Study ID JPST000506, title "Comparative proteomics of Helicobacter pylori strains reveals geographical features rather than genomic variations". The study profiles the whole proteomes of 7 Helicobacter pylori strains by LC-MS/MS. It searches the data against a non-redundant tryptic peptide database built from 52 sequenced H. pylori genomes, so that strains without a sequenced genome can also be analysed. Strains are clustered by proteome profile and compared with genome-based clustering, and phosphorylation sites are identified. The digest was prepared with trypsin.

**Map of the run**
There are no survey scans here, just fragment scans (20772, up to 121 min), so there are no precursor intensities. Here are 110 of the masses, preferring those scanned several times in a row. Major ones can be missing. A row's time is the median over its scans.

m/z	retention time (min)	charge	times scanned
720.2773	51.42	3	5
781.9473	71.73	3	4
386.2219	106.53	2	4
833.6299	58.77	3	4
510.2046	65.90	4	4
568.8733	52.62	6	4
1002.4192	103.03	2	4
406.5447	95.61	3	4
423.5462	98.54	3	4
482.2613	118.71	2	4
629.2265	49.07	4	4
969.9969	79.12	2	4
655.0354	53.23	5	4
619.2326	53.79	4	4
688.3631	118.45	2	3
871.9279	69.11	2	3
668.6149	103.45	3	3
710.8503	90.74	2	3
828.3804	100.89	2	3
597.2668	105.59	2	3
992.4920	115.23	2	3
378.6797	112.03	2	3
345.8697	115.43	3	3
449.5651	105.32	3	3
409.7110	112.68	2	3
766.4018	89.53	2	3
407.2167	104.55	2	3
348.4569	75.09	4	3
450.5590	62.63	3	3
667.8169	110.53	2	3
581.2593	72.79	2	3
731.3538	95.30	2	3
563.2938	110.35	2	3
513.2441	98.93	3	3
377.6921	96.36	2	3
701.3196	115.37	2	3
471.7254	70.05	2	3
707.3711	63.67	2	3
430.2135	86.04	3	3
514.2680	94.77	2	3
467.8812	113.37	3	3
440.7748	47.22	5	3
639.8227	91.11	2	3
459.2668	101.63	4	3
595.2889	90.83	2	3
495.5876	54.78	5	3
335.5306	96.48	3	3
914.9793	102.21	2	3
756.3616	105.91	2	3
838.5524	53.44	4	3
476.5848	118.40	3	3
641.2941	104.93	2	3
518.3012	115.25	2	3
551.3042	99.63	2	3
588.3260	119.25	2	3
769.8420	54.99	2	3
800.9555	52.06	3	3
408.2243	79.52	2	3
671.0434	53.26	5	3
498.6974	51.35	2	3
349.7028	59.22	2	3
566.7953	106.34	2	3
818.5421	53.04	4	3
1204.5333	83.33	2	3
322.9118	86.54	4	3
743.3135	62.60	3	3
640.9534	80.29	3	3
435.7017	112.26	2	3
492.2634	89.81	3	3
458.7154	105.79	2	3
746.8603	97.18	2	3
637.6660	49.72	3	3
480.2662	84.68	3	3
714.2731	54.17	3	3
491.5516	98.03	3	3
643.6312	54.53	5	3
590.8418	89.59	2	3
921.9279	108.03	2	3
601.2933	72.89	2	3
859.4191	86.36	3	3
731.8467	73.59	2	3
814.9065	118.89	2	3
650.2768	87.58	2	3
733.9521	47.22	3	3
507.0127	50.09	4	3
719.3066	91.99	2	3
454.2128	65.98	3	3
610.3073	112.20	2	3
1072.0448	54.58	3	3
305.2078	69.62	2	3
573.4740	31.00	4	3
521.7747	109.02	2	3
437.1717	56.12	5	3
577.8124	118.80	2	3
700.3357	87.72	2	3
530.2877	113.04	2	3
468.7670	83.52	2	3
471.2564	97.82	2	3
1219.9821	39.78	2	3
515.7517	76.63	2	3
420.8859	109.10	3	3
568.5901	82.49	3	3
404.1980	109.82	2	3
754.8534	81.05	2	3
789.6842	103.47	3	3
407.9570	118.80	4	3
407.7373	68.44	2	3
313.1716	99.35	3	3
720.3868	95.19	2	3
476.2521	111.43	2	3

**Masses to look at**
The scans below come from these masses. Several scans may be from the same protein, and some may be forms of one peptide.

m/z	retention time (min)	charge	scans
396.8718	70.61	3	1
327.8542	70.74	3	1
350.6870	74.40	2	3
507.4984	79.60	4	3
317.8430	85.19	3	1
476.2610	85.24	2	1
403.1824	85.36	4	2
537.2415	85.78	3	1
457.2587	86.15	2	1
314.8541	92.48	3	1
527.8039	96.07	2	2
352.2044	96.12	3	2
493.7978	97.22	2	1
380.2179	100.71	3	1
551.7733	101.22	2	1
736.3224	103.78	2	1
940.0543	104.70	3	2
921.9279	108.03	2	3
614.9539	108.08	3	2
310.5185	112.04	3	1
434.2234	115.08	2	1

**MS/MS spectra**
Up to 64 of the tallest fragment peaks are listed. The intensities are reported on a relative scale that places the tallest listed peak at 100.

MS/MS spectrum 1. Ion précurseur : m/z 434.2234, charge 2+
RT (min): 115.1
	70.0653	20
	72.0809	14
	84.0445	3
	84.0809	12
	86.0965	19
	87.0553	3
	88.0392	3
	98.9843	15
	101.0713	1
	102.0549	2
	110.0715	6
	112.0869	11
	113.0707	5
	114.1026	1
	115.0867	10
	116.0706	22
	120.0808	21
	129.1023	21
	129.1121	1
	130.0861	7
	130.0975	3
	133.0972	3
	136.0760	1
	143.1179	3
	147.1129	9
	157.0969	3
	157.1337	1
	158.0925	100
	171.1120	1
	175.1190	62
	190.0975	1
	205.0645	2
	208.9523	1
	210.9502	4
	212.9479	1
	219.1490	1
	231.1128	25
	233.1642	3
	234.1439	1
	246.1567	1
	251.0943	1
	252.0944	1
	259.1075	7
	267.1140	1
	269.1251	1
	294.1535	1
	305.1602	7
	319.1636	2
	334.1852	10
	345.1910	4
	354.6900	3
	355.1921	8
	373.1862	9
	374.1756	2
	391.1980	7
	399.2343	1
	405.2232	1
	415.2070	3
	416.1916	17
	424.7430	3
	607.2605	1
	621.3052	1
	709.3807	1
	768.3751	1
Match: unknown

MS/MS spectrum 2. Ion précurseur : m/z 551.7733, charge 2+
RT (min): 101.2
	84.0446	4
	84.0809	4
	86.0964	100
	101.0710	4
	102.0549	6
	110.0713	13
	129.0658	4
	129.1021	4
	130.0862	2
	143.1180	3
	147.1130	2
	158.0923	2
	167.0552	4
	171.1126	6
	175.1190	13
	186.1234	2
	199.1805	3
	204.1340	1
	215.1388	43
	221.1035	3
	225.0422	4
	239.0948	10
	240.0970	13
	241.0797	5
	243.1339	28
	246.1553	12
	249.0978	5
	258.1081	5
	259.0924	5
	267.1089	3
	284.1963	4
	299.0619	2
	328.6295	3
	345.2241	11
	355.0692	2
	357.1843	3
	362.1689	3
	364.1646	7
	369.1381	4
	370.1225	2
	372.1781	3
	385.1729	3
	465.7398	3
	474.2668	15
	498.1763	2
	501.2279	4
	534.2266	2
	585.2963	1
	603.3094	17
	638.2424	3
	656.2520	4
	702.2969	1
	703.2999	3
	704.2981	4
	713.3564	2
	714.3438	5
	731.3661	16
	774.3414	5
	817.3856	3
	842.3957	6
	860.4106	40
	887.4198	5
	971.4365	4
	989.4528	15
Match: IEEQEEVAR
Conf.: 0.99
Assigned peaks: 175.1190 is y1 | 246.1553 is y2 | 345.2241 is y3 | 474.2668 is y4 | 603.3094 is y5 | 731.3661 is y6 | 860.4106 is y7 | 989.4528 is y8 | 243.1339 is b2 | 372.1781 is b3 | 158.0923 is y1-NH3 | 585.2963 is y5-H2O | 713.3564 is y6-H2O | 714.3438 is y6-NH3 | 357.1843 is y6-H2O²⁺ | 842.3957 is y7-H2O | 971.4365 is y8-H2O | 215.1388 is a2 | 143.1180 is int. VA-CO | 171.1126 is int. VA | 240.0970 is int. EQ-H2O | 241.0797 is int. EE-H2O | 258.1081 is int. EQ | 259.0924 is int. EE | 84.0446 is immonium E-H2O | 86.0964 is immonium L/I | 101.0710 is immonium Q | 102.0549 is immonium E

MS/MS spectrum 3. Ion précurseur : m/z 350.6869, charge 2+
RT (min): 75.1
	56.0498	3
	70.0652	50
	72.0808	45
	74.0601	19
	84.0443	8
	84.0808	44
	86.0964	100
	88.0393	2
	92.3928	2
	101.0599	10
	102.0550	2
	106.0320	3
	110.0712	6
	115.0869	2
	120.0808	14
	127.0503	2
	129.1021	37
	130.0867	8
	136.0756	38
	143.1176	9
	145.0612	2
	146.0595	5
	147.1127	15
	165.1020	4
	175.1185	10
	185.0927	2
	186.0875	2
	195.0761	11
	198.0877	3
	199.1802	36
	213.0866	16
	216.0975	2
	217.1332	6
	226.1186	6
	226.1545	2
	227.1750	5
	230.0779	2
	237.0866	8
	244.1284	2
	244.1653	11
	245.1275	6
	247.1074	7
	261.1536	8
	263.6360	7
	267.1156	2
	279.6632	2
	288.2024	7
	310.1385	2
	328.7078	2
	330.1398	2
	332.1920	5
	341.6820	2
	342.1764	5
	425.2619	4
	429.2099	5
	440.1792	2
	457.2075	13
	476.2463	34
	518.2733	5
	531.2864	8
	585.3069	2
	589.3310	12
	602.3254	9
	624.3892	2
Match: not identified

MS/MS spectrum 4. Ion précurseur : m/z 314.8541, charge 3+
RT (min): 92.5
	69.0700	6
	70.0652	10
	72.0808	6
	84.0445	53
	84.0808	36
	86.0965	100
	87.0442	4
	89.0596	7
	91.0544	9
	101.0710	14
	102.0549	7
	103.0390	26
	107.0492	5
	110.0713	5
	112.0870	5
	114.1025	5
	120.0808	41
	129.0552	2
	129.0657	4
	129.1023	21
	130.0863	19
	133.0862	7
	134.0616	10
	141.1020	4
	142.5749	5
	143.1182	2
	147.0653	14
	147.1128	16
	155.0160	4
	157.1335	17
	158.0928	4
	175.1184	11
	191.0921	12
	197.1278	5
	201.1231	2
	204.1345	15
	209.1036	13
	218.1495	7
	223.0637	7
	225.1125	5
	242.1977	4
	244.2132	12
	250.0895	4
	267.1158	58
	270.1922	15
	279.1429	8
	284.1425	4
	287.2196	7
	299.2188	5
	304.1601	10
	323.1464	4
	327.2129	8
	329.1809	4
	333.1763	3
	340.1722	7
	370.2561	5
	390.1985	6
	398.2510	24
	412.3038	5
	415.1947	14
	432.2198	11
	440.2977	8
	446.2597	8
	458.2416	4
Match: RLQIQER
Conf.: 0.95
Assigned peaks: 175.1184 is y1 | 304.1601 is y2 | 432.2198 is y3 | 270.1922 is b2 | 398.2510 is b3 | 158.0928 is y1-NH3 | 415.1947 is y3-NH3 | 242.1977 is a2 | 370.2561 is a3 | 84.0445 is immonium E-H2O | 86.0965 is immonium L/I | 101.0710 is immonium Q | 102.0549 is immonium E | 112.0870 is immonium R-NH3

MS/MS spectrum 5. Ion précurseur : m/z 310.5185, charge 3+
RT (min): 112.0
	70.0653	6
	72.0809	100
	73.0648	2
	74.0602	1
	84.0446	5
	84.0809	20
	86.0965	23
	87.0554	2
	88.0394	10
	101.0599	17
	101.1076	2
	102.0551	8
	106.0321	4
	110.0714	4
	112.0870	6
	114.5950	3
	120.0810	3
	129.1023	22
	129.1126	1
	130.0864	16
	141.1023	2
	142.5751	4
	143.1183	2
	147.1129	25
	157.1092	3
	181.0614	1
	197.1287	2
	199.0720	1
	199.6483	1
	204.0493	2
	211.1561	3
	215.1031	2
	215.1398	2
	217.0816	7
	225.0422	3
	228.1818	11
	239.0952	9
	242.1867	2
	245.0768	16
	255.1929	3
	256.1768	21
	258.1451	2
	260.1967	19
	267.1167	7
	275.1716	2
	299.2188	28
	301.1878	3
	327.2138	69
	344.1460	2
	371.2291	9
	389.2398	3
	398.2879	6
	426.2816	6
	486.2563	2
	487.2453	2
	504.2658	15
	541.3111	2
Match: RVAVDELK
Conf.: 0.99
Assigned peaks: 147.1129 is y1 | 74.0602 is y1²⁺ | 260.1967 is y2 | 389.2398 is y3 | 504.2658 is y4 | 256.1768 is b2 | 327.2138 is b3 | 426.2816 is b4 | 541.3111 is b5 | 129.1023 is y1-H2O | 130.0864 is y1-NH3 | 242.1867 is y2-H2O | 371.2291 is y3-H2O | 486.2563 is y4-H2O | 120.0810 is b2-NH3²⁺ | 129.1126 is a1 | 228.1818 is a2 | 299.2188 is a3 | 398.2879 is a4 | 215.1031 is int. VD | 217.0816 is int. DE-CO | 245.0768 is int. DE | 344.1460 is int. VDE | 72.0809 is immonium V | 84.0446 is immonium E-H2O | 84.0809 is immonium K-NH3 | 86.0965 is immonium L/I | 88.0394 is immonium D | 101.1076 is immonium K | 102.0551 is immonium E | 112.0870 is immonium R-NH3

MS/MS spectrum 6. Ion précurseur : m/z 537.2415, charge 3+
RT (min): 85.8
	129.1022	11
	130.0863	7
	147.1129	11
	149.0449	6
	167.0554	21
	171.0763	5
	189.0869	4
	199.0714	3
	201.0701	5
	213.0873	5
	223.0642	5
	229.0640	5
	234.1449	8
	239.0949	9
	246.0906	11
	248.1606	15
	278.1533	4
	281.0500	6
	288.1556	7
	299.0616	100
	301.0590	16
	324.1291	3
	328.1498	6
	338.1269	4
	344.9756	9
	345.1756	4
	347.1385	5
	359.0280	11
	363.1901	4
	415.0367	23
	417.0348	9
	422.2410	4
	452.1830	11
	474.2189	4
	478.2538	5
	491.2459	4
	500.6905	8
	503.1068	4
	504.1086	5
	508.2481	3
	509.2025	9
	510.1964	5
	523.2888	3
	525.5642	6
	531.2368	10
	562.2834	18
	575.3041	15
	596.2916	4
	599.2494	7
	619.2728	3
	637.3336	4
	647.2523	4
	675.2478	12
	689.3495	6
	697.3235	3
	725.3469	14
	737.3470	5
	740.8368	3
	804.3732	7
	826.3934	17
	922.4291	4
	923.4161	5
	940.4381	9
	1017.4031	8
Match: ESSDHHLDNPTETK
Conf.: 0.99
Assigned peaks: 147.1129 is y1 | 248.1606 is y2 | 478.2538 is y4 | 575.3041 is y5 | 288.1556 is y5²⁺ | 689.3495 is y6 | 345.1756 is y6²⁺ | 804.3732 is y7 | 596.2916 is y10²⁺ | 697.3235 is y12²⁺ | 740.8368 is y13²⁺ | 129.1022 is y1-H2O | 130.0863 is y1-NH3 | 199.0714 is b2-H2O | 675.2478 is b6-H2O | 338.1269 is b6-H2O²⁺ | 452.1830 is b8-H2O²⁺ | 1017.4031 is b9-H2O | 509.2025 is b9-H2O²⁺ | 189.0869 is a2 | 531.2368 is p-H2O³⁺ | 328.1498 is int. PTE

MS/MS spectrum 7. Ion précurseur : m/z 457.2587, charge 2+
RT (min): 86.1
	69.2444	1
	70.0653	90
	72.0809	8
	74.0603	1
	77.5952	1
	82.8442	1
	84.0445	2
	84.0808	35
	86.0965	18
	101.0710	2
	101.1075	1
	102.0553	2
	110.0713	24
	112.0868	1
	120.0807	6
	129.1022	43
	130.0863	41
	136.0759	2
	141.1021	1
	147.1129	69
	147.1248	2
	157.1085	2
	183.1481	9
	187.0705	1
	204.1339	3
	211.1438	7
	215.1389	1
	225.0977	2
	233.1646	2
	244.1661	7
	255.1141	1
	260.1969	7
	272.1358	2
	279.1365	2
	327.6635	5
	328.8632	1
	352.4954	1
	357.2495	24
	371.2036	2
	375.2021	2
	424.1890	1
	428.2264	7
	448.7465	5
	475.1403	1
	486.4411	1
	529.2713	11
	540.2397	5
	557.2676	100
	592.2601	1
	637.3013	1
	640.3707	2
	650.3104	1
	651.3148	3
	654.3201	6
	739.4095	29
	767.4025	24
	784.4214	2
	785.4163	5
Match: RDVGEPLK
Conf.: 0.99
Assigned peaks: 147.1129 is y1 | 260.1969 is y2 | 357.2495 is y3 | 272.1358 is b2 | 371.2036 is b3 | 428.2264 is b4 | 557.2676 is b5 | 279.1365 is b5²⁺ | 654.3201 is b6 | 327.6635 is b6²⁺ | 767.4025 is b7 | 129.1022 is y1-H2O | 130.0863 is y1-NH3 | 540.2397 is b5-NH3 | 375.2021 is b7-H2O²⁺ | 529.2713 is a5 | 739.4095 is a7 | 448.7465 is p-NH3²⁺ | 183.1481 is int. PL-CO | 187.0705 is int. GE | 211.1438 is int. PL | 70.0653 is immonium P | 72.0809 is immonium V | 84.0445 is immonium E-H2O | 84.0808 is immonium K-NH3 | 86.0965 is immonium L/I | 101.1075 is immonium K | 102.0553 is immonium E | 112.0868 is immonium R-NH3

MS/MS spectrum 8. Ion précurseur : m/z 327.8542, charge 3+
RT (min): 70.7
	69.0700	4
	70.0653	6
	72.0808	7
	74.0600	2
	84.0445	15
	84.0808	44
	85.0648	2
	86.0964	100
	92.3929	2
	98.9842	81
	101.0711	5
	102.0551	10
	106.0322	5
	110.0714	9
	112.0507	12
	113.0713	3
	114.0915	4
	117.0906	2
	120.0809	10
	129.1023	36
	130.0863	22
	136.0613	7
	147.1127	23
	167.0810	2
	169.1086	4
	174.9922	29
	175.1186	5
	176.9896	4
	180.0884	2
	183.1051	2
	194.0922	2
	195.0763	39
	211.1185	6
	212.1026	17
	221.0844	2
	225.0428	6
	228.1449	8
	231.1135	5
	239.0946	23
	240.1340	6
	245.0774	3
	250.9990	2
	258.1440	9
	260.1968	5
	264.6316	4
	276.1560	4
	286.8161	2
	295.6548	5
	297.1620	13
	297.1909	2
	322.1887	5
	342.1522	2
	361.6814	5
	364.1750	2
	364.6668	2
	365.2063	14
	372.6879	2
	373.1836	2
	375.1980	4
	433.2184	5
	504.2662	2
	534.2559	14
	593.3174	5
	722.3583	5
Match: ARHIDEIK
Conf.: 0.98
Assigned peaks: 147.1127 is y1 | 74.0600 is y1²⁺ | 260.1968 is y2 | 504.2662 is y4 | 228.1449 is b2 | 365.2063 is b3 | 183.1051 is b3²⁺ | 593.3174 is b5 | 297.1620 is b5²⁺ | 722.3583 is b6 | 361.6814 is b6²⁺ | 129.1023 is y1-H2O | 130.0863 is y1-NH3 | 211.1185 is b2-NH3 | 84.0445 is immonium E-H2O | 84.0808 is immonium K-NH3 | 86.0964 is immonium L/I | 102.0551 is immonium E | 110.0714 is immonium H

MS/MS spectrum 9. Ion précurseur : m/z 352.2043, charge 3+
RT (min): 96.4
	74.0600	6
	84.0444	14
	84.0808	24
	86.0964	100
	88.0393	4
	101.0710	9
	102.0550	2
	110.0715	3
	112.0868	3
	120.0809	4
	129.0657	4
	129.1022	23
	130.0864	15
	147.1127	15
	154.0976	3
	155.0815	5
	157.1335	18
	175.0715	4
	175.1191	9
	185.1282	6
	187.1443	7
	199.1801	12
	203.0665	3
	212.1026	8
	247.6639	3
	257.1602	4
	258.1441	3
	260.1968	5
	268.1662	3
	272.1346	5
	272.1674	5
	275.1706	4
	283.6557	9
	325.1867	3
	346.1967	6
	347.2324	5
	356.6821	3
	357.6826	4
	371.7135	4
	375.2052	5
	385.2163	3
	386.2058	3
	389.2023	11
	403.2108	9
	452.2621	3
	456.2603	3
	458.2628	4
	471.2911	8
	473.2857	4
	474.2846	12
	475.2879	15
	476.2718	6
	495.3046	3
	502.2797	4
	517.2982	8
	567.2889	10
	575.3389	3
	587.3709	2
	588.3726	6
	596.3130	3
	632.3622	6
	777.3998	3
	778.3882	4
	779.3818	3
Match: QAIRDPNIK
Conf.: 0.98
Assigned peaks: 147.1127 is y1 | 74.0600 is y1²⁺ | 260.1968 is y2 | 471.2911 is y4 | 371.7135 is y6²⁺ | 129.1022 is y1-H2O | 130.0864 is y1-NH3 | 452.2621 is b4-NH3 | 567.2889 is b5-NH3 | 283.6557 is b5-H2O²⁺ | 777.3998 is b7-H2O | 778.3882 is b7-NH3 | 389.2023 is b7-H2O²⁺ | 101.0710 is a1 | 157.1335 is int. AI-CO | 185.1282 is int. AI | 212.1026 is int. PN | 272.1346 is int. RD | 325.1867 is int. PNI | 385.2163 is int. IRD | 84.0444 is immonium Q-NH3 | 84.0808 is immonium K-NH3 | 86.0964 is immonium L/I | 88.0393 is immonium D | 112.0868 is immonium R-NH3

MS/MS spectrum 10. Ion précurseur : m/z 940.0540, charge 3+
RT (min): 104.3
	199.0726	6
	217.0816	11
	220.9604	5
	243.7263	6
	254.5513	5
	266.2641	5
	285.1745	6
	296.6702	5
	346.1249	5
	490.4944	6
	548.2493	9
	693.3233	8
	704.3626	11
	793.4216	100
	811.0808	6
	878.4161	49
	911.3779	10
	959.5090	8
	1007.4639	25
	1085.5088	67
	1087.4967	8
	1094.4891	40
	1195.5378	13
Match: ESEETQTQMDSGGNETSESSNGSLADK
Conf.: 0.90
Assigned peaks: 704.3626 is y7 | 878.4161 is y9 | 1007.4639 is y10 | 1094.4891 is y11 | 1195.5378 is y12 | 217.0816 is b2 | 346.1249 is b3 | 199.0726 is b2-H2O

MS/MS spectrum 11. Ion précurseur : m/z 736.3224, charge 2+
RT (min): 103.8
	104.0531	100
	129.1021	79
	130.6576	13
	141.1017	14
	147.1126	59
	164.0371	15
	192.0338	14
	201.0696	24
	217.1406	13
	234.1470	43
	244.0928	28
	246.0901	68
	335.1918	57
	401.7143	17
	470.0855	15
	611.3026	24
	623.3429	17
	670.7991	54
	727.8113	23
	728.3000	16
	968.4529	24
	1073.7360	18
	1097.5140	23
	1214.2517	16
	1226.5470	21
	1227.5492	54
Match: MNEENDKFETSK
Conf.: 0.99
Assigned peaks: 147.1126 is y1 | 234.1470 is y2 | 335.1918 is y3 | 611.3026 is y5 | 1097.5140 is y9 | 1226.5470 is y10 | 670.7991 is y11²⁺ | 246.0901 is b2 | 129.1021 is y1-H2O | 727.8113 is p-NH3²⁺ | 244.0928 is int. NE | 104.0531 is immonium M

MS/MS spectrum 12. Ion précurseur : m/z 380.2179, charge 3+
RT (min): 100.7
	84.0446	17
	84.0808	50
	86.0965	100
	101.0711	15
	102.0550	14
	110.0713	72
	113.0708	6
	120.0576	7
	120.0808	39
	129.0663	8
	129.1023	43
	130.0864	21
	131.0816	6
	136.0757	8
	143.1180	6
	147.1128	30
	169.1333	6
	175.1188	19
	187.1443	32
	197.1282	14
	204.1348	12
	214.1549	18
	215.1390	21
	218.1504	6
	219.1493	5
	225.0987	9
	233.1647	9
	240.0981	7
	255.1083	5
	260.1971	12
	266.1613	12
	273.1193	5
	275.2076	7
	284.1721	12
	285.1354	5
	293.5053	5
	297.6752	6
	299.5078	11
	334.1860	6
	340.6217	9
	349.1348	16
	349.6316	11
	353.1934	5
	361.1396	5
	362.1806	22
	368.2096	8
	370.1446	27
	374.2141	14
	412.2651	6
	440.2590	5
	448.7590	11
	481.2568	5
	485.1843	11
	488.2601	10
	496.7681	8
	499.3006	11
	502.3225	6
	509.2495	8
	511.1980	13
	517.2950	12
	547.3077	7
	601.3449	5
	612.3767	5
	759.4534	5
Match: ELHFLSHKK
Conf.: 0.99
Assigned peaks: 147.1128 is y1 | 275.2076 is y2 | 412.2651 is y3 | 499.3006 is y4 | 612.3767 is y5 | 759.4534 is y6 | 448.7590 is y7²⁺ | 299.5078 is y7³⁺ | 496.7681 is b8²⁺ | 129.1023 is y1-H2O | 130.0864 is y1-NH3 | 362.1806 is b3-H2O | 509.2495 is b4-H2O | 488.2601 is b8-NH3²⁺ | 102.0550 is a1 | 215.1390 is a2 | 374.2141 is p-H2O³⁺ | 225.0987 is int. SH | 266.1613 is int. HK | 285.1354 is int. HF | 353.1934 is int. SHK | 84.0446 is immonium E-H2O | 84.0808 is immonium K-NH3 | 86.0965 is immonium L/I | 110.0713 is immonium H | 120.0808 is immonium F

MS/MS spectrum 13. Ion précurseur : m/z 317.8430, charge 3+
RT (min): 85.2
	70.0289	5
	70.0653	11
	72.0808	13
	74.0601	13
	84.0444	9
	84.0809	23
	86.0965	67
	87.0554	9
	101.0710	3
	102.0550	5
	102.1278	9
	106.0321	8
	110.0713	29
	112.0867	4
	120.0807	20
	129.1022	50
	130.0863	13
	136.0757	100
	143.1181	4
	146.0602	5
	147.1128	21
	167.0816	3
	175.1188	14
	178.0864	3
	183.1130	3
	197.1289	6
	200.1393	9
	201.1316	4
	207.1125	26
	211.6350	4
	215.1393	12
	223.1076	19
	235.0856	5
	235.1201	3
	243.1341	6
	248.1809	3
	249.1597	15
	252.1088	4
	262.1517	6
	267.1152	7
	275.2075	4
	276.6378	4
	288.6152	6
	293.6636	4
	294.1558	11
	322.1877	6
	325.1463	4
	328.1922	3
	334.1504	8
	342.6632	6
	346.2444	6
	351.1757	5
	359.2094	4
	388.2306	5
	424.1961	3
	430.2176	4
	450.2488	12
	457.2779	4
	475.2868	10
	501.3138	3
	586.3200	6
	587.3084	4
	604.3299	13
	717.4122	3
Match: AYLEEAKK
Conf.: 0.98
Assigned peaks: 147.1128 is y1 | 74.0601 is y1²⁺ | 275.2075 is y2 | 346.2444 is y3 | 475.2868 is y4 | 604.3299 is y5 | 717.4122 is y6 | 359.2094 is y6²⁺ | 129.1022 is y1-H2O | 130.0863 is y1-NH3 | 457.2779 is y4-H2O | 586.3200 is y5-H2O | 587.3084 is y5-NH3 | 293.6636 is y5-H2O²⁺ | 294.1558 is y5-NH3²⁺ | 207.1125 is a2 | 200.1393 is int. AK | 215.1393 is int. LE-CO | 243.1341 is int. LE | 84.0444 is immonium E-H2O | 84.0809 is immonium K-NH3 | 86.0965 is immonium L/I | 102.0550 is immonium E | 136.0757 is immonium Y

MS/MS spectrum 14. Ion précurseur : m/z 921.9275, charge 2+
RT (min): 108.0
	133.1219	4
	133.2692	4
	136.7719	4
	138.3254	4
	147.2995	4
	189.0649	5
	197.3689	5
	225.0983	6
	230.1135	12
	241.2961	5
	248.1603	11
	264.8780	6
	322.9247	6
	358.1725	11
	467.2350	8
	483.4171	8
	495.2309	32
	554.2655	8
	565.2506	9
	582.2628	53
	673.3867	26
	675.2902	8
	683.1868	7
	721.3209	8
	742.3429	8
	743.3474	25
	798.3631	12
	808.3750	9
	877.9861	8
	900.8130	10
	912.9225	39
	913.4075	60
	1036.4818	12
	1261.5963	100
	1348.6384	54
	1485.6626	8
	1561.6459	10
Match: TQQHSPQDLSNEETTK
Conf.: 0.90
Assigned peaks: 248.1603 is y2 | 808.3750 is y7 | 1036.4818 is y9 | 1261.5963 is y11 | 1348.6384 is y12 | 1485.6626 is y13 | 743.3474 is y13²⁺ | 230.1135 is b2 | 358.1725 is b3 | 495.2309 is b4 | 582.2628 is b5 | 798.3631 is b14²⁺ | 467.2350 is a4 | 554.2655 is a5 | 912.9225 is p-H2O²⁺ | 913.4075 is p-NH3²⁺ | 225.0983 is int. HS

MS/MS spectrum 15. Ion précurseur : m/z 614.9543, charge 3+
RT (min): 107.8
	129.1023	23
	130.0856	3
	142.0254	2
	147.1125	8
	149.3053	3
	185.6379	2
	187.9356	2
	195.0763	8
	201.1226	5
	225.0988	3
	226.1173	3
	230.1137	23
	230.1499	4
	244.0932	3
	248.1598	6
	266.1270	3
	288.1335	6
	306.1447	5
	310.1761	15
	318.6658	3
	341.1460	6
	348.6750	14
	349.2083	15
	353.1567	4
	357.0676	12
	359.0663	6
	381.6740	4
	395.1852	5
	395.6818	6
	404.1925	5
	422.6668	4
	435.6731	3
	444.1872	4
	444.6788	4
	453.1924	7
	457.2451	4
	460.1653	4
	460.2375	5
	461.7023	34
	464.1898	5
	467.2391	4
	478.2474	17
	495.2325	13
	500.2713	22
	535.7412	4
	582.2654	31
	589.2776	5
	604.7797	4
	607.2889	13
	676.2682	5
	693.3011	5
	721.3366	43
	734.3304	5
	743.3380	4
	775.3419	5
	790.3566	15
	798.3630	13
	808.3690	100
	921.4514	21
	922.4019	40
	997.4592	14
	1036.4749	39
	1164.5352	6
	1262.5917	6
The same neutral mass as scan 14, at another charge and at about the same time. Recurring here: scan 14's b2, b4, b5, b14²⁺, y2, y7, y9 and y13²⁺.
Match: TQQHSPQDLSNEETTK
Conf.: 0.99
Assigned peaks: 147.1125 is y1 | 248.1598 is y2 | 349.2083 is y3 | 478.2474 is y4 | 607.2889 is y5 | 721.3366 is y6 | 808.3690 is y7 | 921.4514 is y8 | 1036.4749 is y9 | 1164.5352 is y10 | 743.3380 is y13²⁺ | 230.1137 is b2 | 495.2325 is b4 | 582.2654 is b5 | 404.1925 is b7²⁺ | 922.4019 is b8 | 461.7023 is b8²⁺ | 798.3630 is b14²⁺ | 129.1023 is y1-H2O | 130.0856 is y1-NH3 | 230.1499 is y2-H2O | 460.2375 is y4-H2O | 589.2776 is y5-H2O | 734.3304 is y13-H2O²⁺ | 341.1460 is b3-NH3 | 790.3566 is b7-NH3 | 395.1852 is b7-H2O²⁺ | 395.6818 is b7-NH3²⁺ | 453.1924 is b8-NH3²⁺ | 467.2391 is a4 | 201.1226 is int. LS | 225.0988 is int. HS | 226.1173 is int. PQ | 244.0932 is int. QD | 266.1270 is int. QH | 353.1567 is int. QHS | 460.1653 is int. SNEE

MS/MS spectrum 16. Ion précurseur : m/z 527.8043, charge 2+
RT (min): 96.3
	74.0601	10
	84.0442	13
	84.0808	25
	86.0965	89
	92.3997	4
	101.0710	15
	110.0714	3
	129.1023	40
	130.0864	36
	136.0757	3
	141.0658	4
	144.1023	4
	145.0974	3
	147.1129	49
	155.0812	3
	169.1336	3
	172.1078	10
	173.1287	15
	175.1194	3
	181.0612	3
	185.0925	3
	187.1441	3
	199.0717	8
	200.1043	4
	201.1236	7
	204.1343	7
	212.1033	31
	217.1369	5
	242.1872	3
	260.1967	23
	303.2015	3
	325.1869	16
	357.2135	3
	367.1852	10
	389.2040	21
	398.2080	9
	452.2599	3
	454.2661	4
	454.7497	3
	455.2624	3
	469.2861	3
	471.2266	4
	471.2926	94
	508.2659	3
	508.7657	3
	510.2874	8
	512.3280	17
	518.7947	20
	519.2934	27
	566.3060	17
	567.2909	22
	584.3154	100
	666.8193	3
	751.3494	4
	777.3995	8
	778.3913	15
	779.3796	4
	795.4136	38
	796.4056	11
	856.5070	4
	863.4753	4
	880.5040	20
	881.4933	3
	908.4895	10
Same neutral mass as scan 9, at another charge and at about the same time. The peaks in common include that scan's y1, y2 and y4.
Match: QAIRDPNIK
Conf.: 0.95
Assigned peaks: 147.1129 is y1 | 260.1967 is y2 | 471.2926 is y4 | 200.1043 is b2 | 469.2861 is b4 | 584.3154 is b5 | 795.4136 is b7 | 398.2080 is b7²⁺ | 908.4895 is b8 | 454.7497 is b8²⁺ | 129.1023 is y1-H2O | 130.0864 is y1-NH3 | 242.1872 is y2-H2O | 357.2135 is y3-NH3 | 454.2661 is y4-NH3 | 455.2624 is y8-NH3²⁺ | 452.2599 is b4-NH3 | 566.3060 is b5-H2O | 567.2909 is b5-NH3 | 777.3995 is b7-H2O | 778.3913 is b7-NH3 | 389.2040 is b7-H2O²⁺ | 101.0710 is a1 | 172.1078 is a2 | 880.5040 is a8 | 518.7947 is p-H2O²⁺ | 519.2934 is p-NH3²⁺ | 212.1033 is int. PN | 325.1869 is int. PNI | 84.0442 is immonium Q-NH3 | 84.0808 is immonium K-NH3 | 86.0965 is immonium L/I

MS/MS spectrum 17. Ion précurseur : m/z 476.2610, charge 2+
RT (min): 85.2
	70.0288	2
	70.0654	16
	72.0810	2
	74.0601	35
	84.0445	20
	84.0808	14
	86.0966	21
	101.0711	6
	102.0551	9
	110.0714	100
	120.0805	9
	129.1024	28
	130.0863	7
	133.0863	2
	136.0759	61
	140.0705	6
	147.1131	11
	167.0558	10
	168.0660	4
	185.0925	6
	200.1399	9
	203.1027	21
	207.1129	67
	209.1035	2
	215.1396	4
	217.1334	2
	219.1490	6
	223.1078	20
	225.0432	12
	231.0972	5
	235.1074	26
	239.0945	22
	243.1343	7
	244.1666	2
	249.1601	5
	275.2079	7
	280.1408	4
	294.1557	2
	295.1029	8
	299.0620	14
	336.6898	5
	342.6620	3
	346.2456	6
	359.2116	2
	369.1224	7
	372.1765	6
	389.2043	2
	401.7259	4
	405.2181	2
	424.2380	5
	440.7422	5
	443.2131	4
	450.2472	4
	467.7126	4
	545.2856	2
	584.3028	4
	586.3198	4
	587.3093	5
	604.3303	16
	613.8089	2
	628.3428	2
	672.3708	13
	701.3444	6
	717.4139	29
The same neutral mass as scan 13, at another charge and at about the same time. Recurring here: scan 13's y1, y2, y3, y5, y6 and y6²⁺.
Match: AYLEEAKK
Conf.: 0.90
Assigned peaks: 147.1131 is y1 | 275.2079 is y2 | 346.2456 is y3 | 604.3303 is y5 | 717.4139 is y6 | 359.2116 is y6²⁺ | 440.7422 is y7²⁺ | 235.1074 is b2 | 129.1024 is y1-H2O | 130.0863 is y1-NH3 | 586.3198 is y5-H2O | 587.3093 is y5-NH3 | 294.1557 is y5-NH3²⁺ | 207.1129 is a2 | 372.1765 is int. LEE | 443.2131 is int. LEEA | 84.0445 is immonium E-H2O | 84.0808 is immonium K-NH3 | 86.0966 is immonium L/I | 102.0551 is immonium E | 136.0759 is immonium Y

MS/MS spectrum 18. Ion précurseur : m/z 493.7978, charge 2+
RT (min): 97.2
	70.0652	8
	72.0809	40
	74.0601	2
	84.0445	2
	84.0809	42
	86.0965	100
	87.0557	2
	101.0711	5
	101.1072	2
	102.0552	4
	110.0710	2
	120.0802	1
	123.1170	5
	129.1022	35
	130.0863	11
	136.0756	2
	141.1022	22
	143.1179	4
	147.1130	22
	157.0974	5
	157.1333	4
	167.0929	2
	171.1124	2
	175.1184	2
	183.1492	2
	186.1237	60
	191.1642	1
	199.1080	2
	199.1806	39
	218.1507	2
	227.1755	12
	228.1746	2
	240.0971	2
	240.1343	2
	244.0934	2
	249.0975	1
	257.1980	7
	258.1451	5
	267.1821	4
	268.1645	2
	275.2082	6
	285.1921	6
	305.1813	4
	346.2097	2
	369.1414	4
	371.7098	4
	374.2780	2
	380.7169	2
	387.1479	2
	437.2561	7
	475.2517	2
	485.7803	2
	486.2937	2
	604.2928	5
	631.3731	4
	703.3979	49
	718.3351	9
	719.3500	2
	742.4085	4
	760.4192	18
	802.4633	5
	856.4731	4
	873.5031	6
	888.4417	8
Match: LLEQEVKK
Conf.: 0.85
Assigned peaks: 147.1130 is y1 | 275.2082 is y2 | 374.2780 is y3 | 631.3731 is y5 | 760.4192 is y6 | 380.7169 is y6²⁺ | 873.5031 is y7 | 437.2561 is y7²⁺ | 227.1755 is b2 | 129.1022 is y1-H2O | 130.0863 is y1-NH3 | 257.1980 is y2-H2O | 486.2937 is y4-NH3 | 742.4085 is y6-H2O | 371.7098 is y6-H2O²⁺ | 856.4731 is y7-NH3 | 199.1806 is a2 | 72.0809 is immonium V | 84.0445 is immonium E-H2O | 84.0809 is immonium K-NH3 | 86.0965 is immonium L/I | 101.0711 is immonium Q | 101.1072 is immonium K | 102.0552 is immonium E

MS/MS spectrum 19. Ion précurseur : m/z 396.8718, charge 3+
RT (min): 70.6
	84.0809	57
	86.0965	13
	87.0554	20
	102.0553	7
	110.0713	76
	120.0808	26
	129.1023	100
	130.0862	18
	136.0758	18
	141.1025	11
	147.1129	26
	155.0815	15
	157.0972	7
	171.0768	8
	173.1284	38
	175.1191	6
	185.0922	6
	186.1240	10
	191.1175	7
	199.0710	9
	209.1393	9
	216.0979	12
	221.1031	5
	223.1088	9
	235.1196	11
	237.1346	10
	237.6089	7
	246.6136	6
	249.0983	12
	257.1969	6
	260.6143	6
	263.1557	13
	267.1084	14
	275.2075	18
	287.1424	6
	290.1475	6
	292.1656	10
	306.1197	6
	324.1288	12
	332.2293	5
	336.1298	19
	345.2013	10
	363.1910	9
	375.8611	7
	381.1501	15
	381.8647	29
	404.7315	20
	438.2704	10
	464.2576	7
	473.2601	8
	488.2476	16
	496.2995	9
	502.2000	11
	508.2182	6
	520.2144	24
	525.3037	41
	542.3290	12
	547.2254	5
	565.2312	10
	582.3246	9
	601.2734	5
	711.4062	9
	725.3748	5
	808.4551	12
Match: NEHKKEEFK
Conf.: 0.35
Assigned peaks: 147.1129 is y1 | 808.4551 is y6 | 404.7315 is y6²⁺ | 473.2601 is y7²⁺ | 381.1501 is b3 | 129.1023 is y1-H2O | 130.0862 is y1-NH3 | 464.2576 is y7-H2O²⁺ | 246.6136 is b4-NH3²⁺ | 87.0554 is a1 | 216.0979 is a2 | 84.0809 is immonium K-NH3 | 102.0553 is immonium E | 110.0713 is immonium H | 120.0808 is immonium F

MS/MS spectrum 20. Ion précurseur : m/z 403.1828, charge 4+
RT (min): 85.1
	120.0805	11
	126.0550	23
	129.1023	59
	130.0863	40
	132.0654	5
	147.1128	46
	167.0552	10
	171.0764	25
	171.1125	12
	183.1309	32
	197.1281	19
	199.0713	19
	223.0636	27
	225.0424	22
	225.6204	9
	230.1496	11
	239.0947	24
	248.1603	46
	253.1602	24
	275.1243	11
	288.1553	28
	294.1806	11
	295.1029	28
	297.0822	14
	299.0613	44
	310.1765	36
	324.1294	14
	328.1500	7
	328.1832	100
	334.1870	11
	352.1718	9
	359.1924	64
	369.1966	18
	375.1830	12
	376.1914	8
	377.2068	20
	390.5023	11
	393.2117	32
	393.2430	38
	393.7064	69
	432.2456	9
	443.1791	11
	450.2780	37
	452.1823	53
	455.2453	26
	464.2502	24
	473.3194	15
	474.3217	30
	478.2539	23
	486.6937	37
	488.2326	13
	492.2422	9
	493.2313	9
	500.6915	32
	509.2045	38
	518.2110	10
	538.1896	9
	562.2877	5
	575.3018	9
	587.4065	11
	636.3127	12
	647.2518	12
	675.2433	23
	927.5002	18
The same neutral mass as scan 6, in a different charge state. Recurring here: scan 6's y1, y2, y4, y5 and y5²⁺.
Match: ESSDHHLDNPTETK
Conf.: 0.90
Assigned peaks: 147.1128 is y1 | 248.1603 is y2 | 377.2068 is y3 | 478.2539 is y4 | 575.3018 is y5 | 288.1553 is y5²⁺ | 352.1718 is y9³⁺ | 518.2110 is b9²⁺ | 129.1023 is y1-H2O | 130.0863 is y1-NH3 | 230.1496 is y2-H2O | 359.1924 is y3-H2O | 199.0713 is b2-H2O | 538.1896 is b5-H2O | 675.2433 is b6-H2O | 452.1823 is b8-H2O²⁺ | 509.2045 is b9-H2O²⁺ | 328.1500 is int. PTE

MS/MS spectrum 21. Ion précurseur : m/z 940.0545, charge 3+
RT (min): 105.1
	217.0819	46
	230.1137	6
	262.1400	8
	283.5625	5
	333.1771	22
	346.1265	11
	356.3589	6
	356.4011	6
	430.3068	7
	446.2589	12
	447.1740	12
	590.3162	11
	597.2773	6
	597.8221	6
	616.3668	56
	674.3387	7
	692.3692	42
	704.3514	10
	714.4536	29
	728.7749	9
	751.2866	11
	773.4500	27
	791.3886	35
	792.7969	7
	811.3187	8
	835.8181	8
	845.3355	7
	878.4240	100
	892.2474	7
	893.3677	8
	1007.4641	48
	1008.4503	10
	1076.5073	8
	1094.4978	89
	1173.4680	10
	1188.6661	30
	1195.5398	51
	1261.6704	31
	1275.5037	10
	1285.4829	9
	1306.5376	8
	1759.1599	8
Same precursor as scan 10. Recurring here: scan 10's b2, b3, y7, y9, y10, y11 and y12.
Match: ESEETQTQMDSGGNETSESSNGSLADK
Conf.: 0.90
Assigned peaks: 262.1400 is y2 | 333.1771 is y3 | 446.2589 is y4 | 590.3162 is y6 | 704.3514 is y7 | 791.3886 is y8 | 878.4240 is y9 | 1007.4641 is y10 | 1094.4978 is y11 | 1195.5398 is y12 | 217.0819 is b2 | 346.1265 is b3 | 230.1137 is int. TQ | 447.1740 is int. SEET

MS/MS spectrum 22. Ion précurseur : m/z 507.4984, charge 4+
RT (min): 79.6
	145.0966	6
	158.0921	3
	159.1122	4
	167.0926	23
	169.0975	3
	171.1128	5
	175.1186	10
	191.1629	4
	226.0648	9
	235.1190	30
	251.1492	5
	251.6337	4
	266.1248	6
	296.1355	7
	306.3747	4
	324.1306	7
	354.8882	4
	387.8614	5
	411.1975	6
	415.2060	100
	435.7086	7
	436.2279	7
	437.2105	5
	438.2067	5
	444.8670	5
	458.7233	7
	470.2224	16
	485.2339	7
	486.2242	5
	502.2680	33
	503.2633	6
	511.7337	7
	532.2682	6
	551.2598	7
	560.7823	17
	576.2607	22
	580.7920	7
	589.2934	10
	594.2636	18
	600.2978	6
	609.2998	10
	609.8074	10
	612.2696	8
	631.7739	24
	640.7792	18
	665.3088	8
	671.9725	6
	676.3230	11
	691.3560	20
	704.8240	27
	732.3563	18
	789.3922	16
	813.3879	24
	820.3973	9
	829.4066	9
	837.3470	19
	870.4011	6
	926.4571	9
Match: TAHQSSPTPH[Carbamidomethyl]IHSSPTER
Conf.: 0.40
Alternatives: TAHQSSPTPHIH[Carbamidomethyl]SSPTER (0.25)
Assigned peaks (first sequence): 175.1186 is y1 | 502.2680 is y4 | 251.6337 is y4²⁺ | 589.2934 is y5 | 676.3230 is y6 | 813.3879 is y7 | 926.4571 is y8 | 560.7823 is y9²⁺ | 609.2998 is y10²⁺ | 438.2067 is b4 | 612.2696 is b6 | 551.2598 is b10²⁺ | 158.0921 is y1-NH3 | 485.2339 is y4-NH3 | 600.2978 is y10-H2O²⁺ | 594.2636 is b6-H2O | 145.0966 is a2

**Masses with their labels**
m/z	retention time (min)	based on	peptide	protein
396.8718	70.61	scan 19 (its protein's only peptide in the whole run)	NEHKKEEFK (only a guess)	Lipoprotein (A0AAE7TRS9), if the peptide is right (rests on one peptide)
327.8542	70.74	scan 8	ARHIDEIK	der
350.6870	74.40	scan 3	not assigned	-
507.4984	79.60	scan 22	TAHQSSPTPH[Carbamidomethyl]IHSSPTER (only a guess)	ftsA, if the peptide is right
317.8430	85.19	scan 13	AYLEEAKK	cag7
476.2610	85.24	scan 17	AYLEEAKK	cag7
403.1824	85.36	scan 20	ESSDHHLDNPTETK	cag7
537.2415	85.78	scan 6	ESSDHHLDNPTETK	cag7
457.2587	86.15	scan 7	RDVGEPLK	Disulfide bond formation protein B (A0A2T6VQ34)
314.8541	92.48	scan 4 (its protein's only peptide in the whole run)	RLQIQER	folE (rests on one peptide)
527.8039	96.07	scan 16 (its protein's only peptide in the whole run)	QAIRDPNIK	Competence protein (A0A1Q9JAE6) (rests on one peptide)
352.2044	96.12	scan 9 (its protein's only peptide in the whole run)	QAIRDPNIK	Competence protein (A0A1Q9JAE6) (rests on one peptide)
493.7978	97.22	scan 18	LLEQEVKK	cag7
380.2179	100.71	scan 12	ELHFLSHKK	a variant or close relative of ychF
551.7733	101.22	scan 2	IEEQEEVAR	a variant or close relative of dnaE
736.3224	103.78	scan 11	MNEENDKFETSK	cag7
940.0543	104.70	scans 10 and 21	ESEETQTQMDSGGNETSESSNGSLADK	a variant or close relative of cag7
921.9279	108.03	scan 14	TQQHSPQDLSNEETTK	a variant or close relative of cag7
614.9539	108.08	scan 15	TQQHSPQDLSNEETTK	a variant or close relative of cag7
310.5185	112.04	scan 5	RVAVDELK	Ribbon-helix-helix domain-containing protein (A0A0B2DP82)
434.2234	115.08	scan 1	not assigned	-

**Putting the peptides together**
- Scans 6, 10, 11, 13, 14, 15, 17, 18, 20 and 21: 6 peptides of Cag pathogenicity island protein 7 (cag7, A0A2Z5VEQ1) or of its close relatives.